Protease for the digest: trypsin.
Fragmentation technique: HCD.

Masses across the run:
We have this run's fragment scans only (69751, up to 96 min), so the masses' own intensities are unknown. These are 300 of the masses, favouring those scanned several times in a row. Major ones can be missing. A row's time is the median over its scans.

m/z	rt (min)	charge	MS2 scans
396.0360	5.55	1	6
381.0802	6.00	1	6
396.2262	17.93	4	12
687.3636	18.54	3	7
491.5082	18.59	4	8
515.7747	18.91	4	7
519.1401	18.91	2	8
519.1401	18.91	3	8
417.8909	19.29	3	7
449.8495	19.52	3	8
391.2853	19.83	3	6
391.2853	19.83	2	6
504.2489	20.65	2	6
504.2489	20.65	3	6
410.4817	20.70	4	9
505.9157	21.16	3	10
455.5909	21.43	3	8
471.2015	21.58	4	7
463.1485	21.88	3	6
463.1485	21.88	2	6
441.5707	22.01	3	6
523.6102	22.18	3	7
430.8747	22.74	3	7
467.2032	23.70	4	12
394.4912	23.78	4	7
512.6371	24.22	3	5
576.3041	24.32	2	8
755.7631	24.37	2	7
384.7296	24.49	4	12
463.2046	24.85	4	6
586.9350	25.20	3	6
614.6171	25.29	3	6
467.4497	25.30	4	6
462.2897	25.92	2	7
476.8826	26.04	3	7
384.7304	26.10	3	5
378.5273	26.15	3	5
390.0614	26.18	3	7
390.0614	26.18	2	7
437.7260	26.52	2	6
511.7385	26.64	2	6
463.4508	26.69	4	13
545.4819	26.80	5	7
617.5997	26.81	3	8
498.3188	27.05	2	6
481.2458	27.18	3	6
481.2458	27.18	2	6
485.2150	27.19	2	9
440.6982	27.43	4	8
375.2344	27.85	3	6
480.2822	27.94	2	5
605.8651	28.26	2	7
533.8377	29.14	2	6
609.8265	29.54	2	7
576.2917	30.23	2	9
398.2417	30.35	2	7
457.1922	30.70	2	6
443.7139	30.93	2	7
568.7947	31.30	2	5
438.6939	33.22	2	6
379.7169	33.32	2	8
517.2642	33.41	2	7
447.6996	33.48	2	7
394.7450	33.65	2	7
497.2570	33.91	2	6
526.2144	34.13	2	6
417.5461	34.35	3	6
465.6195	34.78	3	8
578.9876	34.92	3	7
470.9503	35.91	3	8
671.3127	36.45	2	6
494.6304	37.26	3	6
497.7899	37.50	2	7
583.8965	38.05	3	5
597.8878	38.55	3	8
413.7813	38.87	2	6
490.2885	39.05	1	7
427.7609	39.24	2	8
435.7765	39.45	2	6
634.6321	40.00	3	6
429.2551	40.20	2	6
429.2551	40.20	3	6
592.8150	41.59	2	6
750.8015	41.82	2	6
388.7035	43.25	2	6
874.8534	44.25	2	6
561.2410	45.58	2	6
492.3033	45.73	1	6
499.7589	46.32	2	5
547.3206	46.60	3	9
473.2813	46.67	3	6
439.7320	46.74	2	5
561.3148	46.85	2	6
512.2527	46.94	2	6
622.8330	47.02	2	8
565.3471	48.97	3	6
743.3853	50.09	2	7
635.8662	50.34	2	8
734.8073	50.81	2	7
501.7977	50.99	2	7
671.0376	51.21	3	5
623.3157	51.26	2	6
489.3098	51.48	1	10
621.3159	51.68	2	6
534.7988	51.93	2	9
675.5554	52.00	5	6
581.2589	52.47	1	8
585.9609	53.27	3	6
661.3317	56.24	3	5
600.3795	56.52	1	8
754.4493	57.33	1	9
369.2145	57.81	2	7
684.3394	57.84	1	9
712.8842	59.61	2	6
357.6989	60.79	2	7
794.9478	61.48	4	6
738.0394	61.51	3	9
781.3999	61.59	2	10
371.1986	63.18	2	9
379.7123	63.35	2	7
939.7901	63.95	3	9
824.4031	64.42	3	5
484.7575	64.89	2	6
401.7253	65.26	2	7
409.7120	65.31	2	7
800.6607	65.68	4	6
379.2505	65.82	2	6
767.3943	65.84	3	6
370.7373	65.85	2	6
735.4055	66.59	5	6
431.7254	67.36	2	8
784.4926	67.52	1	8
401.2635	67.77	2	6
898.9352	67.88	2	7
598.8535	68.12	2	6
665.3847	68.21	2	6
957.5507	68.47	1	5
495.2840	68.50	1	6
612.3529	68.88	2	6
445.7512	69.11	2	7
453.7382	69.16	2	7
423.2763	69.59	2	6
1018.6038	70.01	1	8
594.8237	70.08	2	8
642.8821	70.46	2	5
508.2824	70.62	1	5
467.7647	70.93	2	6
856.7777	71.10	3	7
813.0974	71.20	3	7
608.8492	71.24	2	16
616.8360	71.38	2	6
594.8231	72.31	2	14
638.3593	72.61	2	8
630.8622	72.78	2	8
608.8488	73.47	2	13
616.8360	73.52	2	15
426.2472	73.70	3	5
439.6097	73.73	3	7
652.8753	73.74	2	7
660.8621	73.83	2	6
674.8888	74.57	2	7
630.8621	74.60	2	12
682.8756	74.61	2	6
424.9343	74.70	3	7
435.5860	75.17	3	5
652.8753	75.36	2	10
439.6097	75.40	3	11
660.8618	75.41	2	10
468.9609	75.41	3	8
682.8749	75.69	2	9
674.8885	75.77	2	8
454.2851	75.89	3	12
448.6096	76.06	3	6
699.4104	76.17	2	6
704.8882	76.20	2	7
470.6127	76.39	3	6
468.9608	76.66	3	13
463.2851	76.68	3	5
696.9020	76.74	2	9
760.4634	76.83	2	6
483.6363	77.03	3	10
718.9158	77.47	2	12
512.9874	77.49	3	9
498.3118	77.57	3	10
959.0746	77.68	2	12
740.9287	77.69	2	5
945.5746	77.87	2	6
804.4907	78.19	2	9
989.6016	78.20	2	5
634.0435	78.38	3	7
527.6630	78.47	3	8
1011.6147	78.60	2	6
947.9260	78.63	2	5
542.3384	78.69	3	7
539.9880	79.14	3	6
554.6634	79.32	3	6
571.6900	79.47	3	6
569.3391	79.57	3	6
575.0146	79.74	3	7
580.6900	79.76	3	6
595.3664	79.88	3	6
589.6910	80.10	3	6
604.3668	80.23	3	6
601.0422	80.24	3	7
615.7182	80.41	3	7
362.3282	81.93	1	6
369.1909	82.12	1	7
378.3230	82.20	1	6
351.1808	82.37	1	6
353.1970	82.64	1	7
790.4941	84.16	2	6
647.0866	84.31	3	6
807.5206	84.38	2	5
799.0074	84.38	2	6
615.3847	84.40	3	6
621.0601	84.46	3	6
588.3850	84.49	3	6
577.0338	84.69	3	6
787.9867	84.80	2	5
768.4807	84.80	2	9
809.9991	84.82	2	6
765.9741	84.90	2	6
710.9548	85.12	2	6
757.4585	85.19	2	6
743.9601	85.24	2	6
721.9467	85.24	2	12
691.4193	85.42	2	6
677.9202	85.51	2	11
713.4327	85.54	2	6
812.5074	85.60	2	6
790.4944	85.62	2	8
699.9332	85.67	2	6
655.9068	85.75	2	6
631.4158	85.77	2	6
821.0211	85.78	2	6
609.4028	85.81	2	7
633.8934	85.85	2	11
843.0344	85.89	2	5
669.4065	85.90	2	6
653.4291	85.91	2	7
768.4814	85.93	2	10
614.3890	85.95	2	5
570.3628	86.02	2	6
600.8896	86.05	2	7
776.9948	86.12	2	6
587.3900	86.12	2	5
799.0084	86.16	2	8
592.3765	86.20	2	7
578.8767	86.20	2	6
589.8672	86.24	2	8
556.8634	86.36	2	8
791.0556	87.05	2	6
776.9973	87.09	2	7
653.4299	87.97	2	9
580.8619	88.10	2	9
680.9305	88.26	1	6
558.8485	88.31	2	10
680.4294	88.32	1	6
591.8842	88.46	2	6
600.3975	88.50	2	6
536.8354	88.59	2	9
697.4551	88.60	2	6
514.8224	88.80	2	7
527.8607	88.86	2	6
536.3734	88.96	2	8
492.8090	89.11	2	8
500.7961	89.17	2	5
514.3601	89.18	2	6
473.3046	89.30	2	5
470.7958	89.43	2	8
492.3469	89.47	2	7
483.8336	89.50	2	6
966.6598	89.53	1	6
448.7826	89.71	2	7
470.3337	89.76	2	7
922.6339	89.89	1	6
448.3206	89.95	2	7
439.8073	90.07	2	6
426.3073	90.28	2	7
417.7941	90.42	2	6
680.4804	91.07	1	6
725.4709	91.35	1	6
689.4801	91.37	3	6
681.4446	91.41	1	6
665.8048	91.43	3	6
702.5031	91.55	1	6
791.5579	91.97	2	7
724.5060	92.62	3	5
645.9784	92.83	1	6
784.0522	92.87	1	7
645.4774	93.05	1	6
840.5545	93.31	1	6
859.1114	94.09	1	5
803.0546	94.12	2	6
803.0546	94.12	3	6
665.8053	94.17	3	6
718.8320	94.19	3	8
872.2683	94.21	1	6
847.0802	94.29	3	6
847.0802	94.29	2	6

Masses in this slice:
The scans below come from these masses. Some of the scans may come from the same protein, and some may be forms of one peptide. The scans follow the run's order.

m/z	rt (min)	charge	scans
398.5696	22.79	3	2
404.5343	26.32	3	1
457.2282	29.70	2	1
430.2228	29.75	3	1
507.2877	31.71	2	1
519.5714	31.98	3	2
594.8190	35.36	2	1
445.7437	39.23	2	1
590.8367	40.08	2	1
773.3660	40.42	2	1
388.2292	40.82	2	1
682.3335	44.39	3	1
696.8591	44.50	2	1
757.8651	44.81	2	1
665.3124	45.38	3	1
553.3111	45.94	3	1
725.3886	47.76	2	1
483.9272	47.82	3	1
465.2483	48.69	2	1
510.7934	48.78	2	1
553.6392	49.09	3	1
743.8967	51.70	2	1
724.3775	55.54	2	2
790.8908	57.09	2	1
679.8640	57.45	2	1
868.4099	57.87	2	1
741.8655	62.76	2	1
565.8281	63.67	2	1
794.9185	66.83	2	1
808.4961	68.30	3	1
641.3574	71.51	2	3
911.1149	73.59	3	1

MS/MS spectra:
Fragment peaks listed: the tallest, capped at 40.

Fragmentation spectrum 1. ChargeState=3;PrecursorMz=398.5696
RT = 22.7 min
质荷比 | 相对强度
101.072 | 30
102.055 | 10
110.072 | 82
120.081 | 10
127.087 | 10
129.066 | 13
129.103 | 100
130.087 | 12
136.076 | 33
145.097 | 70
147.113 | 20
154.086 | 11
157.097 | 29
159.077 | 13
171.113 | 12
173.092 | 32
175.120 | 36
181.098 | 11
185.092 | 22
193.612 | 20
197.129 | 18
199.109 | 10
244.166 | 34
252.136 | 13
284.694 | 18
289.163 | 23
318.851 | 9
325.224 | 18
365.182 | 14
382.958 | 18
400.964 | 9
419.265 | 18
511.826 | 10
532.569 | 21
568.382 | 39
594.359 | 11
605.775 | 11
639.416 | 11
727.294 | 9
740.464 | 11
Proposed sequence: TAPSPTAPVKPK
Match confidence: almost certain, 98%
Fragment assignments:
* 147.11 = y1
* 244.17 = y2
* 568.38 = y5
* 284.69 = y5++
* 639.42 = y6
* 740.46 = y7
* 419.27 = y8++
* 173.09 = b2
* 129.10 = y1-H2O
* 130.09 = y1-NH3
* 252.14 = b3-H2O
* 145.10 = a2
* 325.22 = internal-PVK
* 594.36 = internal-PTAPVK

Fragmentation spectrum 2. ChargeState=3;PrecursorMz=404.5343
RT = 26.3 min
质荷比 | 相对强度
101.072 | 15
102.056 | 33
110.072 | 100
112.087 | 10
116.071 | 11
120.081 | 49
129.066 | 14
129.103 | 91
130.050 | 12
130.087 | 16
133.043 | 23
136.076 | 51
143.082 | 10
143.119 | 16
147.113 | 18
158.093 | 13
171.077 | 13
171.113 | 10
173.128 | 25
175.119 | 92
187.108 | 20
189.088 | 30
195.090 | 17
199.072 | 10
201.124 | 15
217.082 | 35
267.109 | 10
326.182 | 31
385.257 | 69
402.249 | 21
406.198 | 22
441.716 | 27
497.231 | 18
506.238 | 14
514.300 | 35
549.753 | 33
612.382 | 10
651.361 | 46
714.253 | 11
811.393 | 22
Proposed sequence: LSEAC[Carbamidomethyl]HEPLR
Match confidence: almost certain, 99%
Fragment assignments:
* 175.12 = y1
* 385.26 = y3
* 514.30 = y4
* 651.36 = y5
* 326.18 = y5++
* 811.39 = y6
* 406.20 = y6++
* 441.72 = y7++
* 506.24 = y8++
* 549.75 = y9++
* 201.12 = b2
* 158.09 = y1-NH3
* 497.23 = y8-H2O++
* 173.13 = a2
* 189.09 = internal-SE-CO
* 199.07 = internal-SE-H2O
* 217.08 = internal-SE
* 267.11 = internal-HE
* 102.06 = imm. E
* 110.07 = imm. H
* 112.09 = imm. R-NH3
* 133.04 = imm. C(cam)

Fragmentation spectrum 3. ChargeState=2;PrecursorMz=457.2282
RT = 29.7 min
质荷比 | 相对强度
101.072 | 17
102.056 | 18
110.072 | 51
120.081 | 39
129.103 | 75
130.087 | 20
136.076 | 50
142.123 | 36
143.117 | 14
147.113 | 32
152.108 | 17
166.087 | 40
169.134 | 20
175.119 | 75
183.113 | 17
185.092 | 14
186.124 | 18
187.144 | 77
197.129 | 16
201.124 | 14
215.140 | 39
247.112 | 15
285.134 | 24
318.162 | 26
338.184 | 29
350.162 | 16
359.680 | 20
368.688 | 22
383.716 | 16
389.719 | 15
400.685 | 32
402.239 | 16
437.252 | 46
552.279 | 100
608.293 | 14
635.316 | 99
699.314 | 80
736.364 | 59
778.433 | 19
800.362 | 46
Proposed sequence: LTM[Oxidation]DVYR
Match confidence: almost certain, 99%
Fragment assignments:
* 175.12 = y1
* 338.18 = y2
* 437.25 = y3
* 552.28 = y4
* 699.31 = y5
* 350.16 = y5++
* 800.36 = y6
* 400.69 = y6++
* 215.14 = b2
* 635.32 = y5-CH4SO
* 318.16 = y5-CH4SO++
* 736.36 = y6-CH4SO
* 368.69 = y6-CH4SO++
* 197.13 = b2-H2O
* 187.14 = a2
* 136.08 = imm. Y

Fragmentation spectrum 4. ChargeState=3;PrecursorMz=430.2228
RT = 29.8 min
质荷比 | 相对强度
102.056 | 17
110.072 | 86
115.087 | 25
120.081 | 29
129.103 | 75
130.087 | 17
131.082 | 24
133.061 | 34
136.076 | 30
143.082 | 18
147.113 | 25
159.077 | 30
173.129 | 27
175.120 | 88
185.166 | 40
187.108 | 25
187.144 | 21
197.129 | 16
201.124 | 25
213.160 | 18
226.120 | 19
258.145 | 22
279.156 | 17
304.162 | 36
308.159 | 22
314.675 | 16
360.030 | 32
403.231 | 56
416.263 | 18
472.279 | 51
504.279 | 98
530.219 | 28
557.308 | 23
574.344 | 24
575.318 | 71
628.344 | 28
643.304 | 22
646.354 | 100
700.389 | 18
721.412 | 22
Proposed sequence: NDKDGIAATVER
Match confidence: almost certain, 99%
Fragment assignments:
* 175.12 = y1
* 304.16 = y2
* 403.23 = y3
* 504.28 = y4
* 575.32 = y5
* 646.35 = y6
* 530.22 = b5
* 643.30 = b6
* 557.31 = y5-H2O
* 279.16 = y5-H2O++
* 628.34 = y6-H2O
* 314.68 = y6-H2O++
* 115.09 = internal-AA-CO
* 143.08 = internal-AA
* 173.13 = internal-TV-CO
* 201.12 = internal-TV
* 102.06 = imm. E

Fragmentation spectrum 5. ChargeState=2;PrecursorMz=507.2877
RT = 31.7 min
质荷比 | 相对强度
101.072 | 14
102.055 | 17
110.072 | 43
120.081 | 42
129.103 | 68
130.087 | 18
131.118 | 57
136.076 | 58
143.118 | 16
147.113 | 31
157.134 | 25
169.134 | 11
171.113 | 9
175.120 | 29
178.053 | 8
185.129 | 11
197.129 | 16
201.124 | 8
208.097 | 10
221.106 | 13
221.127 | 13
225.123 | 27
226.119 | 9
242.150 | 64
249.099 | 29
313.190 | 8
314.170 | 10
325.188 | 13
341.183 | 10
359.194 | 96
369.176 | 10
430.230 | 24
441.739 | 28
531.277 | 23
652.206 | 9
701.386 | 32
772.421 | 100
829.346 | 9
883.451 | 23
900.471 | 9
Proposed sequence: IQAGLTAPDK
Match confidence: almost certain, 99%
Fragment assignments:
* 147.11 = y1
* 359.19 = y3
* 430.23 = y4
* 531.28 = y5
* 701.39 = y7
* 772.42 = y8
* 242.15 = b2
* 313.19 = b3
* 129.10 = y1-H2O
* 130.09 = y1-NH3
* 341.18 = y3-H2O
* 314.17 = y6-NH3++
* 883.45 = y9-NH3
* 441.74 = y9-H2O++
* 225.12 = b2-NH3
* 143.12 = internal-GL-CO
* 171.11 = internal-GL
* 101.07 = imm. Q

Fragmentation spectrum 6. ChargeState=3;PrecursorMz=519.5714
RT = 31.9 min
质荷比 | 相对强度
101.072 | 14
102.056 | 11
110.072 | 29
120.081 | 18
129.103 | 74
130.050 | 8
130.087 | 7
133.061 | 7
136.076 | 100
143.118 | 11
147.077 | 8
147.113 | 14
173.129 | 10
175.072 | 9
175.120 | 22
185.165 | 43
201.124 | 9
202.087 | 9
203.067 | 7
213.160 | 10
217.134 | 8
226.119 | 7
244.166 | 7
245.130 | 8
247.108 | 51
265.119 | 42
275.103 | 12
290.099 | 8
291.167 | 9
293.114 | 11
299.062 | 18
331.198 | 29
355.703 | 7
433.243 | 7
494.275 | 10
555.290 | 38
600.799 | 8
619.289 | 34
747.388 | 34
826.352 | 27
Proposed sequence: EYDSSDLKPEAM[Oxidation]R
Match confidence: more likely than not, 70%
Close rivals: none of these [less likely, 30%]
Fragment assignments:
* 175.12 = y1
* 619.29 = y5
* 747.39 = y6
* 293.11 = b2
* 555.29 = y5-CH4SO
* 275.10 = b2-H2O
* 102.06 = a1
* 265.12 = a2
* 290.10 = internal-DSS
* 136.08 = imm. Y

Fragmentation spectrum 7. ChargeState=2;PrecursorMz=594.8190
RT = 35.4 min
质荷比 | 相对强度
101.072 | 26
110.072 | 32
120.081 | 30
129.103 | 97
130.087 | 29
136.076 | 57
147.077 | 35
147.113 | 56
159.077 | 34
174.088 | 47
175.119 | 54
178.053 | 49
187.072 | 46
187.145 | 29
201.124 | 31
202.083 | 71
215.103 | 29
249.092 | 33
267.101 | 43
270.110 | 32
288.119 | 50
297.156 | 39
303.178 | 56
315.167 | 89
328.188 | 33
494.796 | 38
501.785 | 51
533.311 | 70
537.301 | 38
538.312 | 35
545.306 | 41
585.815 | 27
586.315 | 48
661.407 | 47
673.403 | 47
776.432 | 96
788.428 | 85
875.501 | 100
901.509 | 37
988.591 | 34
Proposed sequence: DATLDKIEQR
Match confidence: almost certain, 99%
Fragment assignments:
* 175.12 = y1
* 303.18 = y2
* 545.31 = y4
* 673.40 = y5
* 788.43 = y6
* 901.51 = y7
* 501.79 = y8++
* 537.30 = y9++
* 187.07 = b2
* 288.12 = b3
* 270.11 = b3-H2O
* 159.08 = a2
* 585.82 = p-H2O++
* 101.07 = imm. Q

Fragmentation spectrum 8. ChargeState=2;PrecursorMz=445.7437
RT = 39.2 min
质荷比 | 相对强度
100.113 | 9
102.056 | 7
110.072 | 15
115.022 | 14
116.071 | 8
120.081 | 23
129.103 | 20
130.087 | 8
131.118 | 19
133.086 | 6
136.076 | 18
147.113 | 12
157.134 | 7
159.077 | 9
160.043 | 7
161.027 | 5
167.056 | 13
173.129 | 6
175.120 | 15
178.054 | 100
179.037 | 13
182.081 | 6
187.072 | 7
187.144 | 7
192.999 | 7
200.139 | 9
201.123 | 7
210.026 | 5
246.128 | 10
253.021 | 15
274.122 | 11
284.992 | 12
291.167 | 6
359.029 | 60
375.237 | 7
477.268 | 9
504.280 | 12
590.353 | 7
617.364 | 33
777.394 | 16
Proposed sequence: C[Carbamidomethyl]LLESLR
Match confidence: less likely, 35%
Close rivals: LC[Carbamidomethyl]LETVR [less likely, 30%]; none of these [less likely, 35%]
Another sequence also explains some of the peaks.
Fragment assignments for the leading candidate:
* 175.12 = y1
* 375.24 = y3
* 504.28 = y4
* 617.36 = y5
* 274.12 = b2
* 246.13 = a2
* 102.06 = imm. E

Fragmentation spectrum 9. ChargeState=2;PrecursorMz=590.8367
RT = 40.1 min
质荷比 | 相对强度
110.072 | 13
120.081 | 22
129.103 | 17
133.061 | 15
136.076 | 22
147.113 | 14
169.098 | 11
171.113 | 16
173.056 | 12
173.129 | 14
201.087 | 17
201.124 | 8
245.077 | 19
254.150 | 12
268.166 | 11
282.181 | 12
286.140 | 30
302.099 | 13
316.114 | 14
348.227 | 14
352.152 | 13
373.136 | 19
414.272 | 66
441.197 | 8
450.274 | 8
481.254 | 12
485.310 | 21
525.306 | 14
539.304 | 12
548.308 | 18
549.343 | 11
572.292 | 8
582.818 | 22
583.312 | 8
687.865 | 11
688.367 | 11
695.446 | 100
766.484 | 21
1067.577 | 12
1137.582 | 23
Proposed sequence: LGDEAPIAPAVK
Match confidence: almost certain, 99%
Fragment assignments:
* 147.11 = y1
* 414.27 = y4
* 485.31 = y5
* 695.45 = y7
* 348.23 = y7++
* 766.48 = y8
* 1067.58 = y11
* 171.11 = b2
* 286.14 = b3
* 129.10 = y1-H2O
* 169.10 = internal-AP
* 173.06 = internal-GD
* 201.09 = internal-EA
* 245.08 = internal-DE
* 268.17 = internal-PAV
* 282.18 = internal-API
* 302.10 = internal-GDE
* 316.11 = internal-DEA
* 373.14 = internal-GDEA
* 450.27 = internal-PIAPA
* 549.34 = internal-PIAPAV

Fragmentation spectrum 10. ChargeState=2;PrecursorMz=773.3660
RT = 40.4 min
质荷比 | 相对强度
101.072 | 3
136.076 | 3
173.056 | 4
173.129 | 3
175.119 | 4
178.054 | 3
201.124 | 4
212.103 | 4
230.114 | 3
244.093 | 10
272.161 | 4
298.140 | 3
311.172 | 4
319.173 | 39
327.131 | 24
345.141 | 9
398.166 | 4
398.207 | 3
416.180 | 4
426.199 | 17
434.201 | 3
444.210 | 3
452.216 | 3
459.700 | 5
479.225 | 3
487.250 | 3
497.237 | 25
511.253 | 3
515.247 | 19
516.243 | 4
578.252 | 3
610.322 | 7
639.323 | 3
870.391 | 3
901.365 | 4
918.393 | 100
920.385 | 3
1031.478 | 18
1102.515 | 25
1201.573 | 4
Proposed sequence: DGATVAIPNEGSN[Deamidated]SGR
Match confidence: almost certain, 99%
Fragment assignments:
* 175.12 = y1
* 319.17 = y3
* 434.20 = y4
* 578.25 = y6
* 918.39 = y9
* 459.70 = y9++
* 1031.48 = y10
* 516.24 = y10++
* 1102.52 = y11
* 1201.57 = y12
* 173.06 = b2
* 244.09 = b3
* 345.14 = b4
* 444.21 = b5
* 515.25 = b6
* 901.37 = y9-NH3
* 327.13 = b4-H2O
* 426.20 = b5-H2O
* 497.24 = b6-H2O
* 610.32 = b7-H2O
* 487.25 = a6
* 173.13 = internal-TV-CO
* 201.12 = internal-TV
* 212.10 = internal-PN
* 230.11 = internal-GAT
* 272.16 = internal-ATV
* 398.17 = internal-PNEG

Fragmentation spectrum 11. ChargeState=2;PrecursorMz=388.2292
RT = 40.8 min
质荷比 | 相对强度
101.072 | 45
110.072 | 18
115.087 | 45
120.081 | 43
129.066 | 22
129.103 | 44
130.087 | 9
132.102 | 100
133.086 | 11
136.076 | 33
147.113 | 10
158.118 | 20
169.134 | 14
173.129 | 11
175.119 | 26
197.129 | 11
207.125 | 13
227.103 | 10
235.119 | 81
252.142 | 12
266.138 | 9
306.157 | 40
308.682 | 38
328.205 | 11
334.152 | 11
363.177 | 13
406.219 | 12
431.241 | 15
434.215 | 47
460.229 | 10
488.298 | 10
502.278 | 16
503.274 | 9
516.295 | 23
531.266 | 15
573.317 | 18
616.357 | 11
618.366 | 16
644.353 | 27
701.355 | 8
Proposed sequence: GAPHAPLL
Match confidence: highly likely, 95%
Fragment assignments:
* 132.10 = y1
* 129.07 = b2
* 363.18 = b4
* 434.22 = b5
* 531.27 = b6
* 266.14 = b6++
* 644.35 = b7
* 101.07 = a2
* 406.22 = a5
* 503.27 = a6
* 616.36 = a7
* 306.16 = internal-APH
* 516.30 = internal-PHAPL
* 110.07 = imm. H

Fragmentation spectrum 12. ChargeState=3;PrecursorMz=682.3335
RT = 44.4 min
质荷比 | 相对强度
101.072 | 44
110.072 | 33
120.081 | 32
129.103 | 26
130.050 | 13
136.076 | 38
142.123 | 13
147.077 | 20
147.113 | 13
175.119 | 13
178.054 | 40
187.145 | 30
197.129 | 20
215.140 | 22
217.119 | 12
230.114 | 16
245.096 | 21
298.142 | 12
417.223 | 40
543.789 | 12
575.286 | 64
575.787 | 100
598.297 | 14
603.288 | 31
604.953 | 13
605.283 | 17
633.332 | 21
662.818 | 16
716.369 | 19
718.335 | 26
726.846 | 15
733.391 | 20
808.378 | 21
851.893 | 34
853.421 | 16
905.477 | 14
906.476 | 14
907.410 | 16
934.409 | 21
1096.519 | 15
Proposed sequence: LTQSYQEVQDHLADGANR
Match confidence: almost certain, 99%
Fragment assignments:
* 175.12 = y1
* 417.22 = y4
* 603.29 = y6
* 716.37 = y7
* 853.42 = y8
* 1096.52 = y10
* 598.30 = y11++
* 662.82 = y12++
* 726.85 = y13++
* 808.38 = y14++
* 851.89 = y15++
* 215.14 = b2
* 718.34 = y13-NH3++
* 907.41 = y16-NH3++
* 197.13 = b2-H2O
* 575.29 = b5-H2O
* 187.15 = a2
* 230.11 = internal-TQ
* 101.07 = imm. Q
* 110.07 = imm. H
* 136.08 = imm. Y

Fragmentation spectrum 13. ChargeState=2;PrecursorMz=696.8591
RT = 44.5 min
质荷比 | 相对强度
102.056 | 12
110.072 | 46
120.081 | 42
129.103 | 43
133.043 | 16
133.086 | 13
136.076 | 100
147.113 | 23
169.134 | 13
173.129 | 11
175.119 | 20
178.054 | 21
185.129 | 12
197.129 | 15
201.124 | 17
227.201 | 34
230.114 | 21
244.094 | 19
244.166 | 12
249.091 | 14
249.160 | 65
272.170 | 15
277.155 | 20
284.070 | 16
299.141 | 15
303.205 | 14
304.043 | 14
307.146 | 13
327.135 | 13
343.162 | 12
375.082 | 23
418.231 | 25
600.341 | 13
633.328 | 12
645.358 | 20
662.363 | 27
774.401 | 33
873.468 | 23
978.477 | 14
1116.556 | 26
Proposed sequence: YINEVEGGIN[Deamidated]GVK
Match confidence: almost certain, 99%
Fragment assignments:
* 147.11 = y1
* 303.21 = y3
* 418.23 = y4
* 645.36 = y7
* 774.40 = y8
* 873.47 = y9
* 1116.56 = y11
* 277.16 = b2
* 129.10 = y1-H2O
* 249.16 = a2
* 244.09 = internal-EGG
* 343.16 = internal-NEV
* 102.06 = imm. E
* 136.08 = imm. Y

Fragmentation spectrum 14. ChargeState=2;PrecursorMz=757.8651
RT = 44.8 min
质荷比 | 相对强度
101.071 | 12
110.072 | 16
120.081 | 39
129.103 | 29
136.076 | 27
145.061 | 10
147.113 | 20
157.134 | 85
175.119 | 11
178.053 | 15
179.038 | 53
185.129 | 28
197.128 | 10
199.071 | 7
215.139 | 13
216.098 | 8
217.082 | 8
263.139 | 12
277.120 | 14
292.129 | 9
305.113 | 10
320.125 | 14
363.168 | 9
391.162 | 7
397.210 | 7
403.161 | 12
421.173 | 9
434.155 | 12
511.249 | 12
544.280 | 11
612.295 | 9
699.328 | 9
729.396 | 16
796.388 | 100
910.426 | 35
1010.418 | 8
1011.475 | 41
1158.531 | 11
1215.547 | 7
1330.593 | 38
Proposed sequence: ALN[Deamidated]GFTNPSTNSYK
Match confidence: almost certain, 99%
Fragment assignments:
* 147.11 = y1
* 397.21 = y3
* 511.25 = y4
* 612.30 = y5
* 699.33 = y6
* 796.39 = y7
* 910.43 = y8
* 1011.48 = y9
* 1158.53 = y10
* 1215.55 = y11
* 1330.59 = y12
* 185.13 = b2
* 129.10 = y1-H2O
* 157.13 = a2
* 216.10 = internal-TN
* 320.13 = internal-N[Deamidated]GF
* 363.17 = internal-FTN
* 421.17 = internal-N[Deamidated]GFT
* 120.08 = imm. F
* 136.08 = imm. Y

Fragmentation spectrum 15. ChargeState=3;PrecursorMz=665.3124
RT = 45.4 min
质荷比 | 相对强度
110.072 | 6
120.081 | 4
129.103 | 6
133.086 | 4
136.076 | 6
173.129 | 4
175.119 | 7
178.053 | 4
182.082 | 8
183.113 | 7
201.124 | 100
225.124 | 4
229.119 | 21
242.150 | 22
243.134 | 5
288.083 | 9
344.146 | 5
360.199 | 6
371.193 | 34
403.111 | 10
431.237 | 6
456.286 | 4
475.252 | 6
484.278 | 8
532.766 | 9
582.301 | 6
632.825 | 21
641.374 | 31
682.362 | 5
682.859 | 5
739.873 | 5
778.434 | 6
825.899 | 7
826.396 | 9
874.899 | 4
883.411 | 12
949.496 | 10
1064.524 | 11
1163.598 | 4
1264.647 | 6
Proposed sequence: DLDGDDVTVDGNHPLAGQR
Match confidence: almost certain, 99%
Fragment assignments:
* 175.12 = y1
* 360.20 = y3
* 431.24 = y4
* 641.37 = y6
* 778.43 = y7
* 949.50 = y9
* 475.25 = y9++
* 1064.52 = y10
* 532.77 = y10++
* 1163.60 = y11
* 582.30 = y11++
* 1264.65 = y12
* 632.83 = y12++
* 682.36 = y13++
* 739.87 = y14++
* 825.90 = y16++
* 883.41 = y17++
* 229.12 = b2
* 344.15 = b3
* 874.90 = y17-NH3++
* 201.12 = a2
* 242.15 = internal-LAG
* 288.08 = internal-DGD
* 403.11 = internal-DGDD
* 110.07 = imm. H
* 682.86 = y13++ isotope
* 826.40 = y16++ isotope

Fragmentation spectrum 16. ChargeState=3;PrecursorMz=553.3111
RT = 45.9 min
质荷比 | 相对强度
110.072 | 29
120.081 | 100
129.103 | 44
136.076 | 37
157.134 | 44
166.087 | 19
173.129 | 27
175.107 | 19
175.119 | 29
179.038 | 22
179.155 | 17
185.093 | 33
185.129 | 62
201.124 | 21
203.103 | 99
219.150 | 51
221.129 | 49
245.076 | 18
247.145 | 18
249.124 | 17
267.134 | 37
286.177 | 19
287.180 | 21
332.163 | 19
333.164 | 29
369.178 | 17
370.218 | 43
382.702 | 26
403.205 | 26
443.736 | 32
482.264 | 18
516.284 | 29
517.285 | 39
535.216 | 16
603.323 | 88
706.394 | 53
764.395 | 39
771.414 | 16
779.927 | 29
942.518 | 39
Proposed sequence: VFLRPGTGNISINNR
Match confidence: almost certain, 99%
Fragment assignments:
* 175.12 = y1
* 403.21 = y3
* 603.32 = y5
* 706.39 = y13++
* 779.93 = y14++
* 247.15 = b2
* 942.52 = b9
* 771.41 = y14-NH3++
* 219.15 = a2
* 120.08 = imm. F

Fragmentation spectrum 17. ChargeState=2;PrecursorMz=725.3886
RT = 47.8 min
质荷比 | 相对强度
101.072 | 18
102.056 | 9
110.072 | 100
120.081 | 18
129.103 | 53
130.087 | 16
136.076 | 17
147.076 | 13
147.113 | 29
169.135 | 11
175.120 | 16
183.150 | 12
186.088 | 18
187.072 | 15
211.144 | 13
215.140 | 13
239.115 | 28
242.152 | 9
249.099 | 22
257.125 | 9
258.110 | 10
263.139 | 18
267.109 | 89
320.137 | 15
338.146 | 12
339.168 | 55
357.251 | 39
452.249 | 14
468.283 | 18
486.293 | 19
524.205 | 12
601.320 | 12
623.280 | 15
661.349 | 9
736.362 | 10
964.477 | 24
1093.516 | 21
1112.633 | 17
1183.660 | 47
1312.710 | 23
Proposed sequence: no confident match

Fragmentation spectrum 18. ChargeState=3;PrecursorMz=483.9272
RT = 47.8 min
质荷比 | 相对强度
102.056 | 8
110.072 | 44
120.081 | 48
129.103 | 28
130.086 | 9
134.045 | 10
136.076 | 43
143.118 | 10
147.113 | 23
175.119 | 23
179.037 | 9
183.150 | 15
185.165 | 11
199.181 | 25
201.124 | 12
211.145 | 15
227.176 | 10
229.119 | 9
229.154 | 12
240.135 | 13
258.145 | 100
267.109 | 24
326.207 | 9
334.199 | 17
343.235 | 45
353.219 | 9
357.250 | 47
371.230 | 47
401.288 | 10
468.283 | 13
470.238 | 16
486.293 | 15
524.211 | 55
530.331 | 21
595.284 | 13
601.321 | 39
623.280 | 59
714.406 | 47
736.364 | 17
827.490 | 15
Proposed sequence: HEGGE[Methyl]VLLDEPLK
Match confidence: highly likely, 85%
Close rivals: none of these [less likely, 15%]
Fragment assignments:
* 147.11 = y1
* 357.25 = y3
* 486.29 = y4
* 601.32 = y5
* 714.41 = y6
* 827.49 = y7
* 267.11 = b2
* 524.21 = b5
* 623.28 = b6
* 736.36 = b7
* 129.10 = y1-H2O
* 130.09 = y1-NH3
* 468.28 = y4-H2O
* 595.28 = a6
* 183.15 = internal-PL-CO
* 199.18 = internal-LL-CO
* 201.12 = internal-LD-CO
* 211.15 = internal-PL
* 227.18 = internal-LL
* 229.12 = internal-LD
* 102.06 = imm. E
* 110.07 = imm. H

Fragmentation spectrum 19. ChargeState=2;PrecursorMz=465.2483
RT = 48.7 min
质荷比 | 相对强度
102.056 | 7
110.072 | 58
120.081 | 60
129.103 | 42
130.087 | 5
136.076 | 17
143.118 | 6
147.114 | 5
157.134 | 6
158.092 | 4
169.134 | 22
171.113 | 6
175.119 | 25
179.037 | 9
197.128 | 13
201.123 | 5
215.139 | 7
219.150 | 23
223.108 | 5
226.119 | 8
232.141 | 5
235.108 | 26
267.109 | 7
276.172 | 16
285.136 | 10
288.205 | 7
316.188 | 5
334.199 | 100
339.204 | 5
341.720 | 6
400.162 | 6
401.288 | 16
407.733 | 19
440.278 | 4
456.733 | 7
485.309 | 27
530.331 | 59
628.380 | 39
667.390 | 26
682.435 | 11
Proposed sequence: N[Deamidated]FHEILR
Match confidence: almost certain, 99%
Fragment assignments:
* 175.12 = y1
* 288.21 = y2
* 401.29 = y3
* 530.33 = y4
* 667.39 = y5
* 334.20 = y5++
* 407.73 = y6++
* 400.16 = b3
* 158.09 = y1-NH3
* 235.11 = a2
* 456.73 = p-NH3++
* 267.11 = internal-HE
* 285.14 = internal-FH
* 102.06 = imm. E
* 110.07 = imm. H
* 120.08 = imm. F

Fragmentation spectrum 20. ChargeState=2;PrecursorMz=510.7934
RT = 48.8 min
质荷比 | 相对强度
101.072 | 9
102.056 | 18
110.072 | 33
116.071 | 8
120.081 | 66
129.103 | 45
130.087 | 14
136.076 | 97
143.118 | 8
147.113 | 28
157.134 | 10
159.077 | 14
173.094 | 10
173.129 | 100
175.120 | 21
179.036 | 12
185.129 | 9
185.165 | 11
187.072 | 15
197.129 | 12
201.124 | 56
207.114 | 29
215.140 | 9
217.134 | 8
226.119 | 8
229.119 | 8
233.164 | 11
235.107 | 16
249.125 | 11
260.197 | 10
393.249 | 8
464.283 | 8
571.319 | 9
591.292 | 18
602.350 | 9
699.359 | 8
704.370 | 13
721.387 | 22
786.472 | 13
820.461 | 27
Proposed sequence: YAAIINDIK
Match confidence: almost certain, 98%
Fragment assignments:
* 147.11 = y1
* 260.20 = y2
* 602.35 = y5
* 786.47 = y7
* 235.11 = b2
* 129.10 = y1-H2O
* 130.09 = y1-NH3
* 207.11 = a2
* 136.08 = imm. Y

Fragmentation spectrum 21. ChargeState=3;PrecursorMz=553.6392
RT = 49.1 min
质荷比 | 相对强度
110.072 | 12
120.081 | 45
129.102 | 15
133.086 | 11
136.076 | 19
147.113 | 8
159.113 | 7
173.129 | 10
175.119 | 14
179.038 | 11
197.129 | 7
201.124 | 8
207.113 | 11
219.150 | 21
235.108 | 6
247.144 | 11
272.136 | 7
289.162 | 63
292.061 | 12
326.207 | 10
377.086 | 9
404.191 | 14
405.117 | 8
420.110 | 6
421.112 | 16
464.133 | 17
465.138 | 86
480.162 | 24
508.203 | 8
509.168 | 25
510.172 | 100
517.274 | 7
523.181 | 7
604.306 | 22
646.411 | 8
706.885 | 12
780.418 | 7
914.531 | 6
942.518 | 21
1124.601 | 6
Against scan 16, the neutral mass is about 0.98 Da heavier. The peaks in common include that scan's b2, b9 and y1. Shifted by that mass, divided by the ion's charge: scan 16's y3 to 404.19, y5 to 604.31, y13++ to 706.89, y14++ to 780.42.
Proposed sequence: VFLRPGTGNISIN[Deamidated]NR
Match confidence: almost certain, 99%
Fragment assignments:
* 175.12 = y1
* 289.16 = y2
* 404.19 = y3
* 517.27 = y4
* 604.31 = y5
* 706.89 = y13++
* 780.42 = y14++
* 247.14 = b2
* 942.52 = b9
* 272.14 = y2-NH3
* 219.15 = a2
* 120.08 = imm. F

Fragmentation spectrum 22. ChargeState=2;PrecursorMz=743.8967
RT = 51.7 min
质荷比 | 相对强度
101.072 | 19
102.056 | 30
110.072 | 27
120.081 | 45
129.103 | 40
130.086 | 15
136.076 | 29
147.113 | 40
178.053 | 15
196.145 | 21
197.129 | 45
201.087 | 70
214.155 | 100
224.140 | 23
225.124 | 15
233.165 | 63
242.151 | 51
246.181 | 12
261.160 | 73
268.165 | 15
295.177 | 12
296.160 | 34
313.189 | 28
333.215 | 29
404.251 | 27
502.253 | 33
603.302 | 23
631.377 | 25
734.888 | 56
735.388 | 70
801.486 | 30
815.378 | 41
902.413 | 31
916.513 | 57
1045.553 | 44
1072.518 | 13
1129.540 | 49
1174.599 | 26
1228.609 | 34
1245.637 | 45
Proposed sequence: QLAEEN[Deamidated]GINLASVK
Match confidence: almost certain, 99%
Fragment assignments:
* 147.11 = y1
* 246.18 = y2
* 333.22 = y3
* 404.25 = y4
* 631.38 = y6
* 801.49 = y8
* 916.51 = y9
* 1045.55 = y10
* 1174.60 = y11
* 1245.64 = y12
* 242.15 = b2
* 313.19 = b3
* 129.10 = y1-H2O
* 130.09 = y1-NH3
* 1228.61 = y12-NH3
* 224.14 = b2-H2O
* 225.12 = b2-NH3
* 295.18 = b3-H2O
* 296.16 = b3-NH3
* 101.07 = a1
* 214.16 = a2
* 734.89 = p-H2O++
* 201.09 = internal-AE
* 102.06 = imm. E
* 735.39 = p-H2O++ isotope

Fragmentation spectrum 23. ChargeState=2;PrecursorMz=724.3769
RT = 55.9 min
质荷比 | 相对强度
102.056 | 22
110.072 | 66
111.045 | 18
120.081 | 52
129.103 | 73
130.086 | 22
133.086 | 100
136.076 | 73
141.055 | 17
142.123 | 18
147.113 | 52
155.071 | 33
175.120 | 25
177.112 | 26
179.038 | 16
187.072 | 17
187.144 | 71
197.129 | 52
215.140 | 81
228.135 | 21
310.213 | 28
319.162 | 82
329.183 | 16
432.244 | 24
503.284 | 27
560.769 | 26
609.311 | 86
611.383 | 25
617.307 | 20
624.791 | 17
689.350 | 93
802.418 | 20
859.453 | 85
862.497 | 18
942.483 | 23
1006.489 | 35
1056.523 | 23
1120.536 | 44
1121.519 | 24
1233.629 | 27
Proposed sequence: ITLNM[Oxidation]GLGEAIGDK
Match confidence: almost certain, 99%
Fragment assignments:
* 147.11 = y1
* 319.16 = y3
* 432.24 = y4
* 503.28 = y5
* 689.35 = y7
* 859.45 = y9
* 1006.49 = y10
* 1120.54 = y11
* 560.77 = y11++
* 1233.63 = y12
* 617.31 = y12++
* 215.14 = b2
* 129.10 = y1-H2O
* 130.09 = y1-NH3
* 197.13 = b2-H2O
* 310.21 = b3-H2O
* 187.14 = a2
* 187.07 = internal-GE
* 228.14 = internal-LN
* 329.18 = internal-TLN
* 102.06 = imm. E

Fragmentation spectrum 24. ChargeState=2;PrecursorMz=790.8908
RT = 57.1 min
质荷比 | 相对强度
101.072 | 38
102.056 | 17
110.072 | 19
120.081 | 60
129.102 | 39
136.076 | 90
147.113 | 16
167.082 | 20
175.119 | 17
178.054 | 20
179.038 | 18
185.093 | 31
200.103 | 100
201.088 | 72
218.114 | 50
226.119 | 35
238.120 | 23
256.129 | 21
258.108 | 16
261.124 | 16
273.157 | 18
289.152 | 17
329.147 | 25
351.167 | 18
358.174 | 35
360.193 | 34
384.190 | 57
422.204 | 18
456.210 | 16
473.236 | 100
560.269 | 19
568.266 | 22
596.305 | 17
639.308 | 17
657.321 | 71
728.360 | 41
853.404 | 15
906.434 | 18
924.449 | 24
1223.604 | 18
Proposed sequence: LTYFAQEAPSPSAQA
Match confidence: almost certain, 99%
Fragment assignments:
* 218.11 = y2
* 289.15 = y3
* 473.24 = y5
* 560.27 = y6
* 657.32 = y7
* 728.36 = y8
* 596.31 = b5
* 853.40 = b7
* 924.45 = b8
* 200.10 = y2-H2O
* 201.09 = y2-NH3
* 358.17 = y4-H2O
* 456.21 = y5-NH3
* 639.31 = y7-H2O
* 360.19 = b3-H2O
* 906.43 = b8-H2O
* 167.08 = internal-PS-H2O
* 185.09 = internal-PS
* 238.12 = internal-APS-H2O
* 256.13 = internal-APS
* 258.11 = internal-QE
* 329.15 = internal-AQE
* 384.19 = internal-PSAQ
* 101.07 = imm. Q
* 102.06 = imm. E
* 120.08 = imm. F
* 136.08 = imm. Y

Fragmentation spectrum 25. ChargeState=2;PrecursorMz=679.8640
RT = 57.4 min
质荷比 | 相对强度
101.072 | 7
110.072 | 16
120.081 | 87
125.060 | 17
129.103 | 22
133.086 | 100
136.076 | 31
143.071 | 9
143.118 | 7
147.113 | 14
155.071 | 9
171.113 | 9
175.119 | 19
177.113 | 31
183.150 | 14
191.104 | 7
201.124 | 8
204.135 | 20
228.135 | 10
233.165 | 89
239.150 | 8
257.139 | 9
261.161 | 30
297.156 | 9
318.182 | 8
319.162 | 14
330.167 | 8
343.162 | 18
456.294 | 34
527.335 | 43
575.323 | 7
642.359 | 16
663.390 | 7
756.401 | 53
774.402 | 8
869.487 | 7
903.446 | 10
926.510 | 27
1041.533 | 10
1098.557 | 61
Proposed sequence: FLGDGINDAPALR
Match confidence: almost certain, 99%
Fragment assignments:
* 175.12 = y1
* 456.29 = y4
* 527.34 = y5
* 642.36 = y6
* 756.40 = y7
* 869.49 = y8
* 926.51 = y9
* 1041.53 = y10
* 1098.56 = y11
* 261.16 = b2
* 318.18 = b3
* 233.17 = a2
* 143.12 = internal-LG-CO
* 171.11 = internal-LG
* 228.14 = internal-IN
* 343.16 = internal-IND
* 120.08 = imm. F

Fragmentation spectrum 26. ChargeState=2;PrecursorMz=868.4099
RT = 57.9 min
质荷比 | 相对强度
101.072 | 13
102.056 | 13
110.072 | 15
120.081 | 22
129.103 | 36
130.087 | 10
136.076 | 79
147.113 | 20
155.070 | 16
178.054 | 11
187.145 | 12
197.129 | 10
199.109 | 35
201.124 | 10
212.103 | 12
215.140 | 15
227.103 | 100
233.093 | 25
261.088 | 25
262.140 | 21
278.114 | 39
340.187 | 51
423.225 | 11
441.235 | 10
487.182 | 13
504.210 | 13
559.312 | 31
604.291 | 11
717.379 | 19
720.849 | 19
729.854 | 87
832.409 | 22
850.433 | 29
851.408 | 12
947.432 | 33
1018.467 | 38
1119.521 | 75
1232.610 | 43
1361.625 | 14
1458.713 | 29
Proposed sequence: YNPELTADDLNDIDK
Match confidence: almost certain, 99%
Fragment assignments:
* 147.11 = y1
* 262.14 = y2
* 604.29 = y5
* 717.38 = y6
* 832.41 = y7
* 947.43 = y8
* 1018.47 = y9
* 1119.52 = y10
* 1232.61 = y11
* 1458.71 = y13
* 729.85 = y13++
* 278.11 = b2
* 504.21 = b4
* 129.10 = y1-H2O
* 130.09 = y1-NH3
* 720.85 = y13-H2O++
* 261.09 = b2-NH3
* 487.18 = b4-NH3
* 187.15 = internal-LT-CO
* 197.13 = internal-LT-H2O
* 199.11 = internal-PE-CO
* 212.10 = internal-NP
* 215.14 = internal-LT
* 227.10 = internal-PE
* 340.19 = internal-PEL
* 441.24 = internal-PELT
* 102.06 = imm. E
* 136.08 = imm. Y

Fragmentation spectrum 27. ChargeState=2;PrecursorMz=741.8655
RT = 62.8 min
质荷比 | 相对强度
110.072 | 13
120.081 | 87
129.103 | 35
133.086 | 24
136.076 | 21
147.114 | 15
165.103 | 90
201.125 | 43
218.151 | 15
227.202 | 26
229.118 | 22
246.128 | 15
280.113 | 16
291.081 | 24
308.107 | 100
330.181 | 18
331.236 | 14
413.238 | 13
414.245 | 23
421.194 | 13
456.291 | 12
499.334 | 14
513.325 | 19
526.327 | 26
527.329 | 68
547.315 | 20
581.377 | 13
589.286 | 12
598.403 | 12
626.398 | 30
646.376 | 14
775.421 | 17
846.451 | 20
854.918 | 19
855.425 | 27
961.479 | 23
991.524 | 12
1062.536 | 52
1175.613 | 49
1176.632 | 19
Proposed sequence: FC[Carbamidomethyl]LTDAEVSELAK
Match confidence: almost certain, 99%
Fragment assignments:
* 147.11 = y1
* 218.15 = y2
* 331.24 = y3
* 547.32 = y5
* 646.38 = y6
* 775.42 = y7
* 846.45 = y8
* 961.48 = y9
* 1062.54 = y10
* 1175.61 = y11
* 308.11 = b2
* 421.19 = b3
* 129.10 = y1-H2O
* 201.13 = y2-NH3
* 280.11 = a2
* 229.12 = internal-EV
* 120.08 = imm. F

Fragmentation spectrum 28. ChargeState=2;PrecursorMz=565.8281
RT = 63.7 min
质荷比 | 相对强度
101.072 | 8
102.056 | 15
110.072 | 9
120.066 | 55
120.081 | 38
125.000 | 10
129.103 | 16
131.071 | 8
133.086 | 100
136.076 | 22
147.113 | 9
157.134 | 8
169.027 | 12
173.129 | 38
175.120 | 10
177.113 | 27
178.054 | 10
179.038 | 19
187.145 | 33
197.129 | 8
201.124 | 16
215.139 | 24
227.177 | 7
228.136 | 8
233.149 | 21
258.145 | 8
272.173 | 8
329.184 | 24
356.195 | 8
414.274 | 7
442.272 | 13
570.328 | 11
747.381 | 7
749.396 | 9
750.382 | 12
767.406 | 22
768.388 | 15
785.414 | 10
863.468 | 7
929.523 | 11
Proposed sequence: TLNLQAGSIIT
Match confidence: almost certain, 99%
Fragment assignments:
* 120.07 = y1
* 233.15 = y2
* 215.14 = b2
* 329.18 = b3
* 442.27 = b4
* 570.33 = b5
* 785.41 = b8
* 102.06 = y1-H2O
* 197.13 = b2-H2O
* 767.41 = b8-H2O
* 768.39 = b8-NH3
* 187.15 = a2
* 414.27 = a4
* 258.15 = internal-GSI
* 356.20 = internal-NLQ
* 101.07 = imm. Q

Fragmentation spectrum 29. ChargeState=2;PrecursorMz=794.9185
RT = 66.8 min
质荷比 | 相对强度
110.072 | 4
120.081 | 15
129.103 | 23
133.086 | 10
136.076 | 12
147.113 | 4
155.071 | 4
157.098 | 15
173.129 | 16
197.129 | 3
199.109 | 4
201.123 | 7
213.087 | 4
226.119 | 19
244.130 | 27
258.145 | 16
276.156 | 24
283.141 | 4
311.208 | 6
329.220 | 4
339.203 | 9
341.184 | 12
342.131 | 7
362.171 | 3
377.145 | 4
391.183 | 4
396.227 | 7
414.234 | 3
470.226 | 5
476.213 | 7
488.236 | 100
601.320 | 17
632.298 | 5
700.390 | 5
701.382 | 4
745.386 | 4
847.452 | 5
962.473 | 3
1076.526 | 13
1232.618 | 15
Proposed sequence: GVSIGVNDFVIPDEK
Match confidence: almost certain, 99%
Fragment assignments:
* 147.11 = y1
* 276.16 = y2
* 391.18 = y3
* 488.24 = y4
* 601.32 = y5
* 700.39 = y6
* 847.45 = y7
* 1076.53 = y9
* 1232.62 = y11
* 157.10 = b2
* 244.13 = b3
* 414.23 = b5
* 258.15 = y2-H2O
* 470.23 = y4-H2O
* 226.12 = b3-H2O
* 339.20 = b4-H2O
* 396.23 = b5-H2O
* 129.10 = a2
* 173.13 = internal-SI-CO
* 201.12 = internal-SI
* 213.09 = internal-PD
* 342.13 = internal-PDE
* 362.17 = internal-DFV
* 377.15 = internal-NDF
* 476.21 = internal-VNDF
* 120.08 = imm. F

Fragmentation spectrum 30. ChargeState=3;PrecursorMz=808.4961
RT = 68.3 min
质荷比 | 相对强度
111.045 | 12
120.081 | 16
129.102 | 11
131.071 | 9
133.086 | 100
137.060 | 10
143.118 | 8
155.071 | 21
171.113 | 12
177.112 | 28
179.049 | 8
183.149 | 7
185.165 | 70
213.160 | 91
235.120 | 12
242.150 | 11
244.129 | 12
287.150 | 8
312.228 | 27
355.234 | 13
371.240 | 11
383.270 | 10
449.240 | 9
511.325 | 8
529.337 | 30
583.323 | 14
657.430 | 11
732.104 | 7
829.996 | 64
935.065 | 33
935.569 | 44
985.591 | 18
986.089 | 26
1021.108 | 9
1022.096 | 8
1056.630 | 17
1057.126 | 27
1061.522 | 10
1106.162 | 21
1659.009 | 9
Proposed sequence: no confident match

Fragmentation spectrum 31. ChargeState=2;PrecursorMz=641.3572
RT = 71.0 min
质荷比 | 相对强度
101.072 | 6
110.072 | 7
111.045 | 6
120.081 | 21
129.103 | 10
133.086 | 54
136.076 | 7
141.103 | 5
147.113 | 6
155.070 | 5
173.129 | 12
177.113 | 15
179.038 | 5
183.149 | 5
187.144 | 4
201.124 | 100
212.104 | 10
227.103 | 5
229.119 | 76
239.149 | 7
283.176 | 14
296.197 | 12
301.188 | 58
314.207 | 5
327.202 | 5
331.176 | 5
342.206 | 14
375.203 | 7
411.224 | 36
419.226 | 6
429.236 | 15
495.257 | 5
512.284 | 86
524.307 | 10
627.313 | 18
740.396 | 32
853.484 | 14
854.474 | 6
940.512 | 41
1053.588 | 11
Proposed sequence: DIISILDPNPGK
Match confidence: almost certain, 99%
Fragment assignments:
* 147.11 = y1
* 301.19 = y3
* 512.28 = y5
* 627.31 = y6
* 740.40 = y7
* 853.48 = y8
* 940.51 = y9
* 1053.59 = y10
* 229.12 = b2
* 342.21 = b3
* 429.24 = b4
* 129.10 = y1-H2O
* 283.18 = y3-H2O
* 495.26 = y5-NH3
* 411.22 = b4-H2O
* 524.31 = b5-H2O
* 201.12 = a2
* 314.21 = a3
* 212.10 = internal-PN

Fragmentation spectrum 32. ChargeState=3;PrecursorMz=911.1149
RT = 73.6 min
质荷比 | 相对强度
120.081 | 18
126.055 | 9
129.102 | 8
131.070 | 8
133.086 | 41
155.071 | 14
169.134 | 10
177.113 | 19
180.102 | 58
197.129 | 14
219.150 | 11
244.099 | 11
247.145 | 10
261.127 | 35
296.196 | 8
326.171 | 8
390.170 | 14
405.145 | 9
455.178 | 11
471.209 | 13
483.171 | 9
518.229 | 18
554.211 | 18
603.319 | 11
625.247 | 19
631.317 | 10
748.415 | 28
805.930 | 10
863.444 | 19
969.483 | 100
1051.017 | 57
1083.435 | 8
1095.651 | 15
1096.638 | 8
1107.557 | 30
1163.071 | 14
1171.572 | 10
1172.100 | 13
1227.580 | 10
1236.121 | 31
Proposed sequence: LM[Oxidation]EQLYPDDDERDPNVIEVLVGR
Match confidence: highly likely, 90%
Fragment assignments:
* 1095.65 = y10
* 748.42 = y13++
* 805.93 = y14++
* 863.44 = y15++
* 969.48 = y17++
* 1051.02 = y18++
* 1107.56 = y19++
* 261.13 = b2
* 390.17 = b3
* 518.23 = b4
* 631.32 = b5
* 1163.07 = y20-NH3++
* 197.13 = b2-CH4SO
* 326.17 = b3-CH4SO
* 603.32 = a5
* 405.15 = internal-M[Oxidation]EQ

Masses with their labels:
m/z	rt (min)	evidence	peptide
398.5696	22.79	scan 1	TAPSPTAPVKPK
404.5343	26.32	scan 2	LSEAC[Carbamidomethyl]HEPLR
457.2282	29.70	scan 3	LTM[Oxidation]DVYR
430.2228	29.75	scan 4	NDKDGIAATVER
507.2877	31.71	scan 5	IQAGLTAPDK
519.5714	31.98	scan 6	EYDSSDLKPEAM[Oxidation]R (uncertain)
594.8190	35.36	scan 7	DATLDKIEQR
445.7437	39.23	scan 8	C[Carbamidomethyl]LLESLR (only a guess)
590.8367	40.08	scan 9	LGDEAPIAPAVK
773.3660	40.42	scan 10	DGATVAIPNEGSN[Deamidated]SGR
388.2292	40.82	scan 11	GAPHAPLL
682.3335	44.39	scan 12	LTQSYQEVQDHLADGANR
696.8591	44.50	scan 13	YINEVEGGIN[Deamidated]GVK
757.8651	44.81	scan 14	ALN[Deamidated]GFTNPSTNSYK
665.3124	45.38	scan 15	DLDGDDVTVDGNHPLAGQR
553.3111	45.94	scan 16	VFLRPGTGNISINNR
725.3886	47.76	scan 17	unknown
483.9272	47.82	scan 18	HEGGE[Methyl]VLLDEPLK
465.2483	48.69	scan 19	N[Deamidated]FHEILR
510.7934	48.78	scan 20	YAAIINDIK
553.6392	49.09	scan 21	VFLRPGTGNISIN[Deamidated]NR
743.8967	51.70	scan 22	QLAEEN[Deamidated]GINLASVK
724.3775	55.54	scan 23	ITLNM[Oxidation]GLGEAIGDK
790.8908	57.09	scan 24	LTYFAQEAPSPSAQA
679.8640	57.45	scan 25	FLGDGINDAPALR
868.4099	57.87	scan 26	YNPELTADDLNDIDK
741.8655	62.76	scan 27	FC[Carbamidomethyl]LTDAEVSELAK
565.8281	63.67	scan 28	TLNLQAGSIIT
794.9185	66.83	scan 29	GVSIGVNDFVIPDEK
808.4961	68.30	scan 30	unknown
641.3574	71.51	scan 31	DIISILDPNPGK
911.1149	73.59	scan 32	LM[Oxidation]EQLYPDDDERDPNVIEVLVGR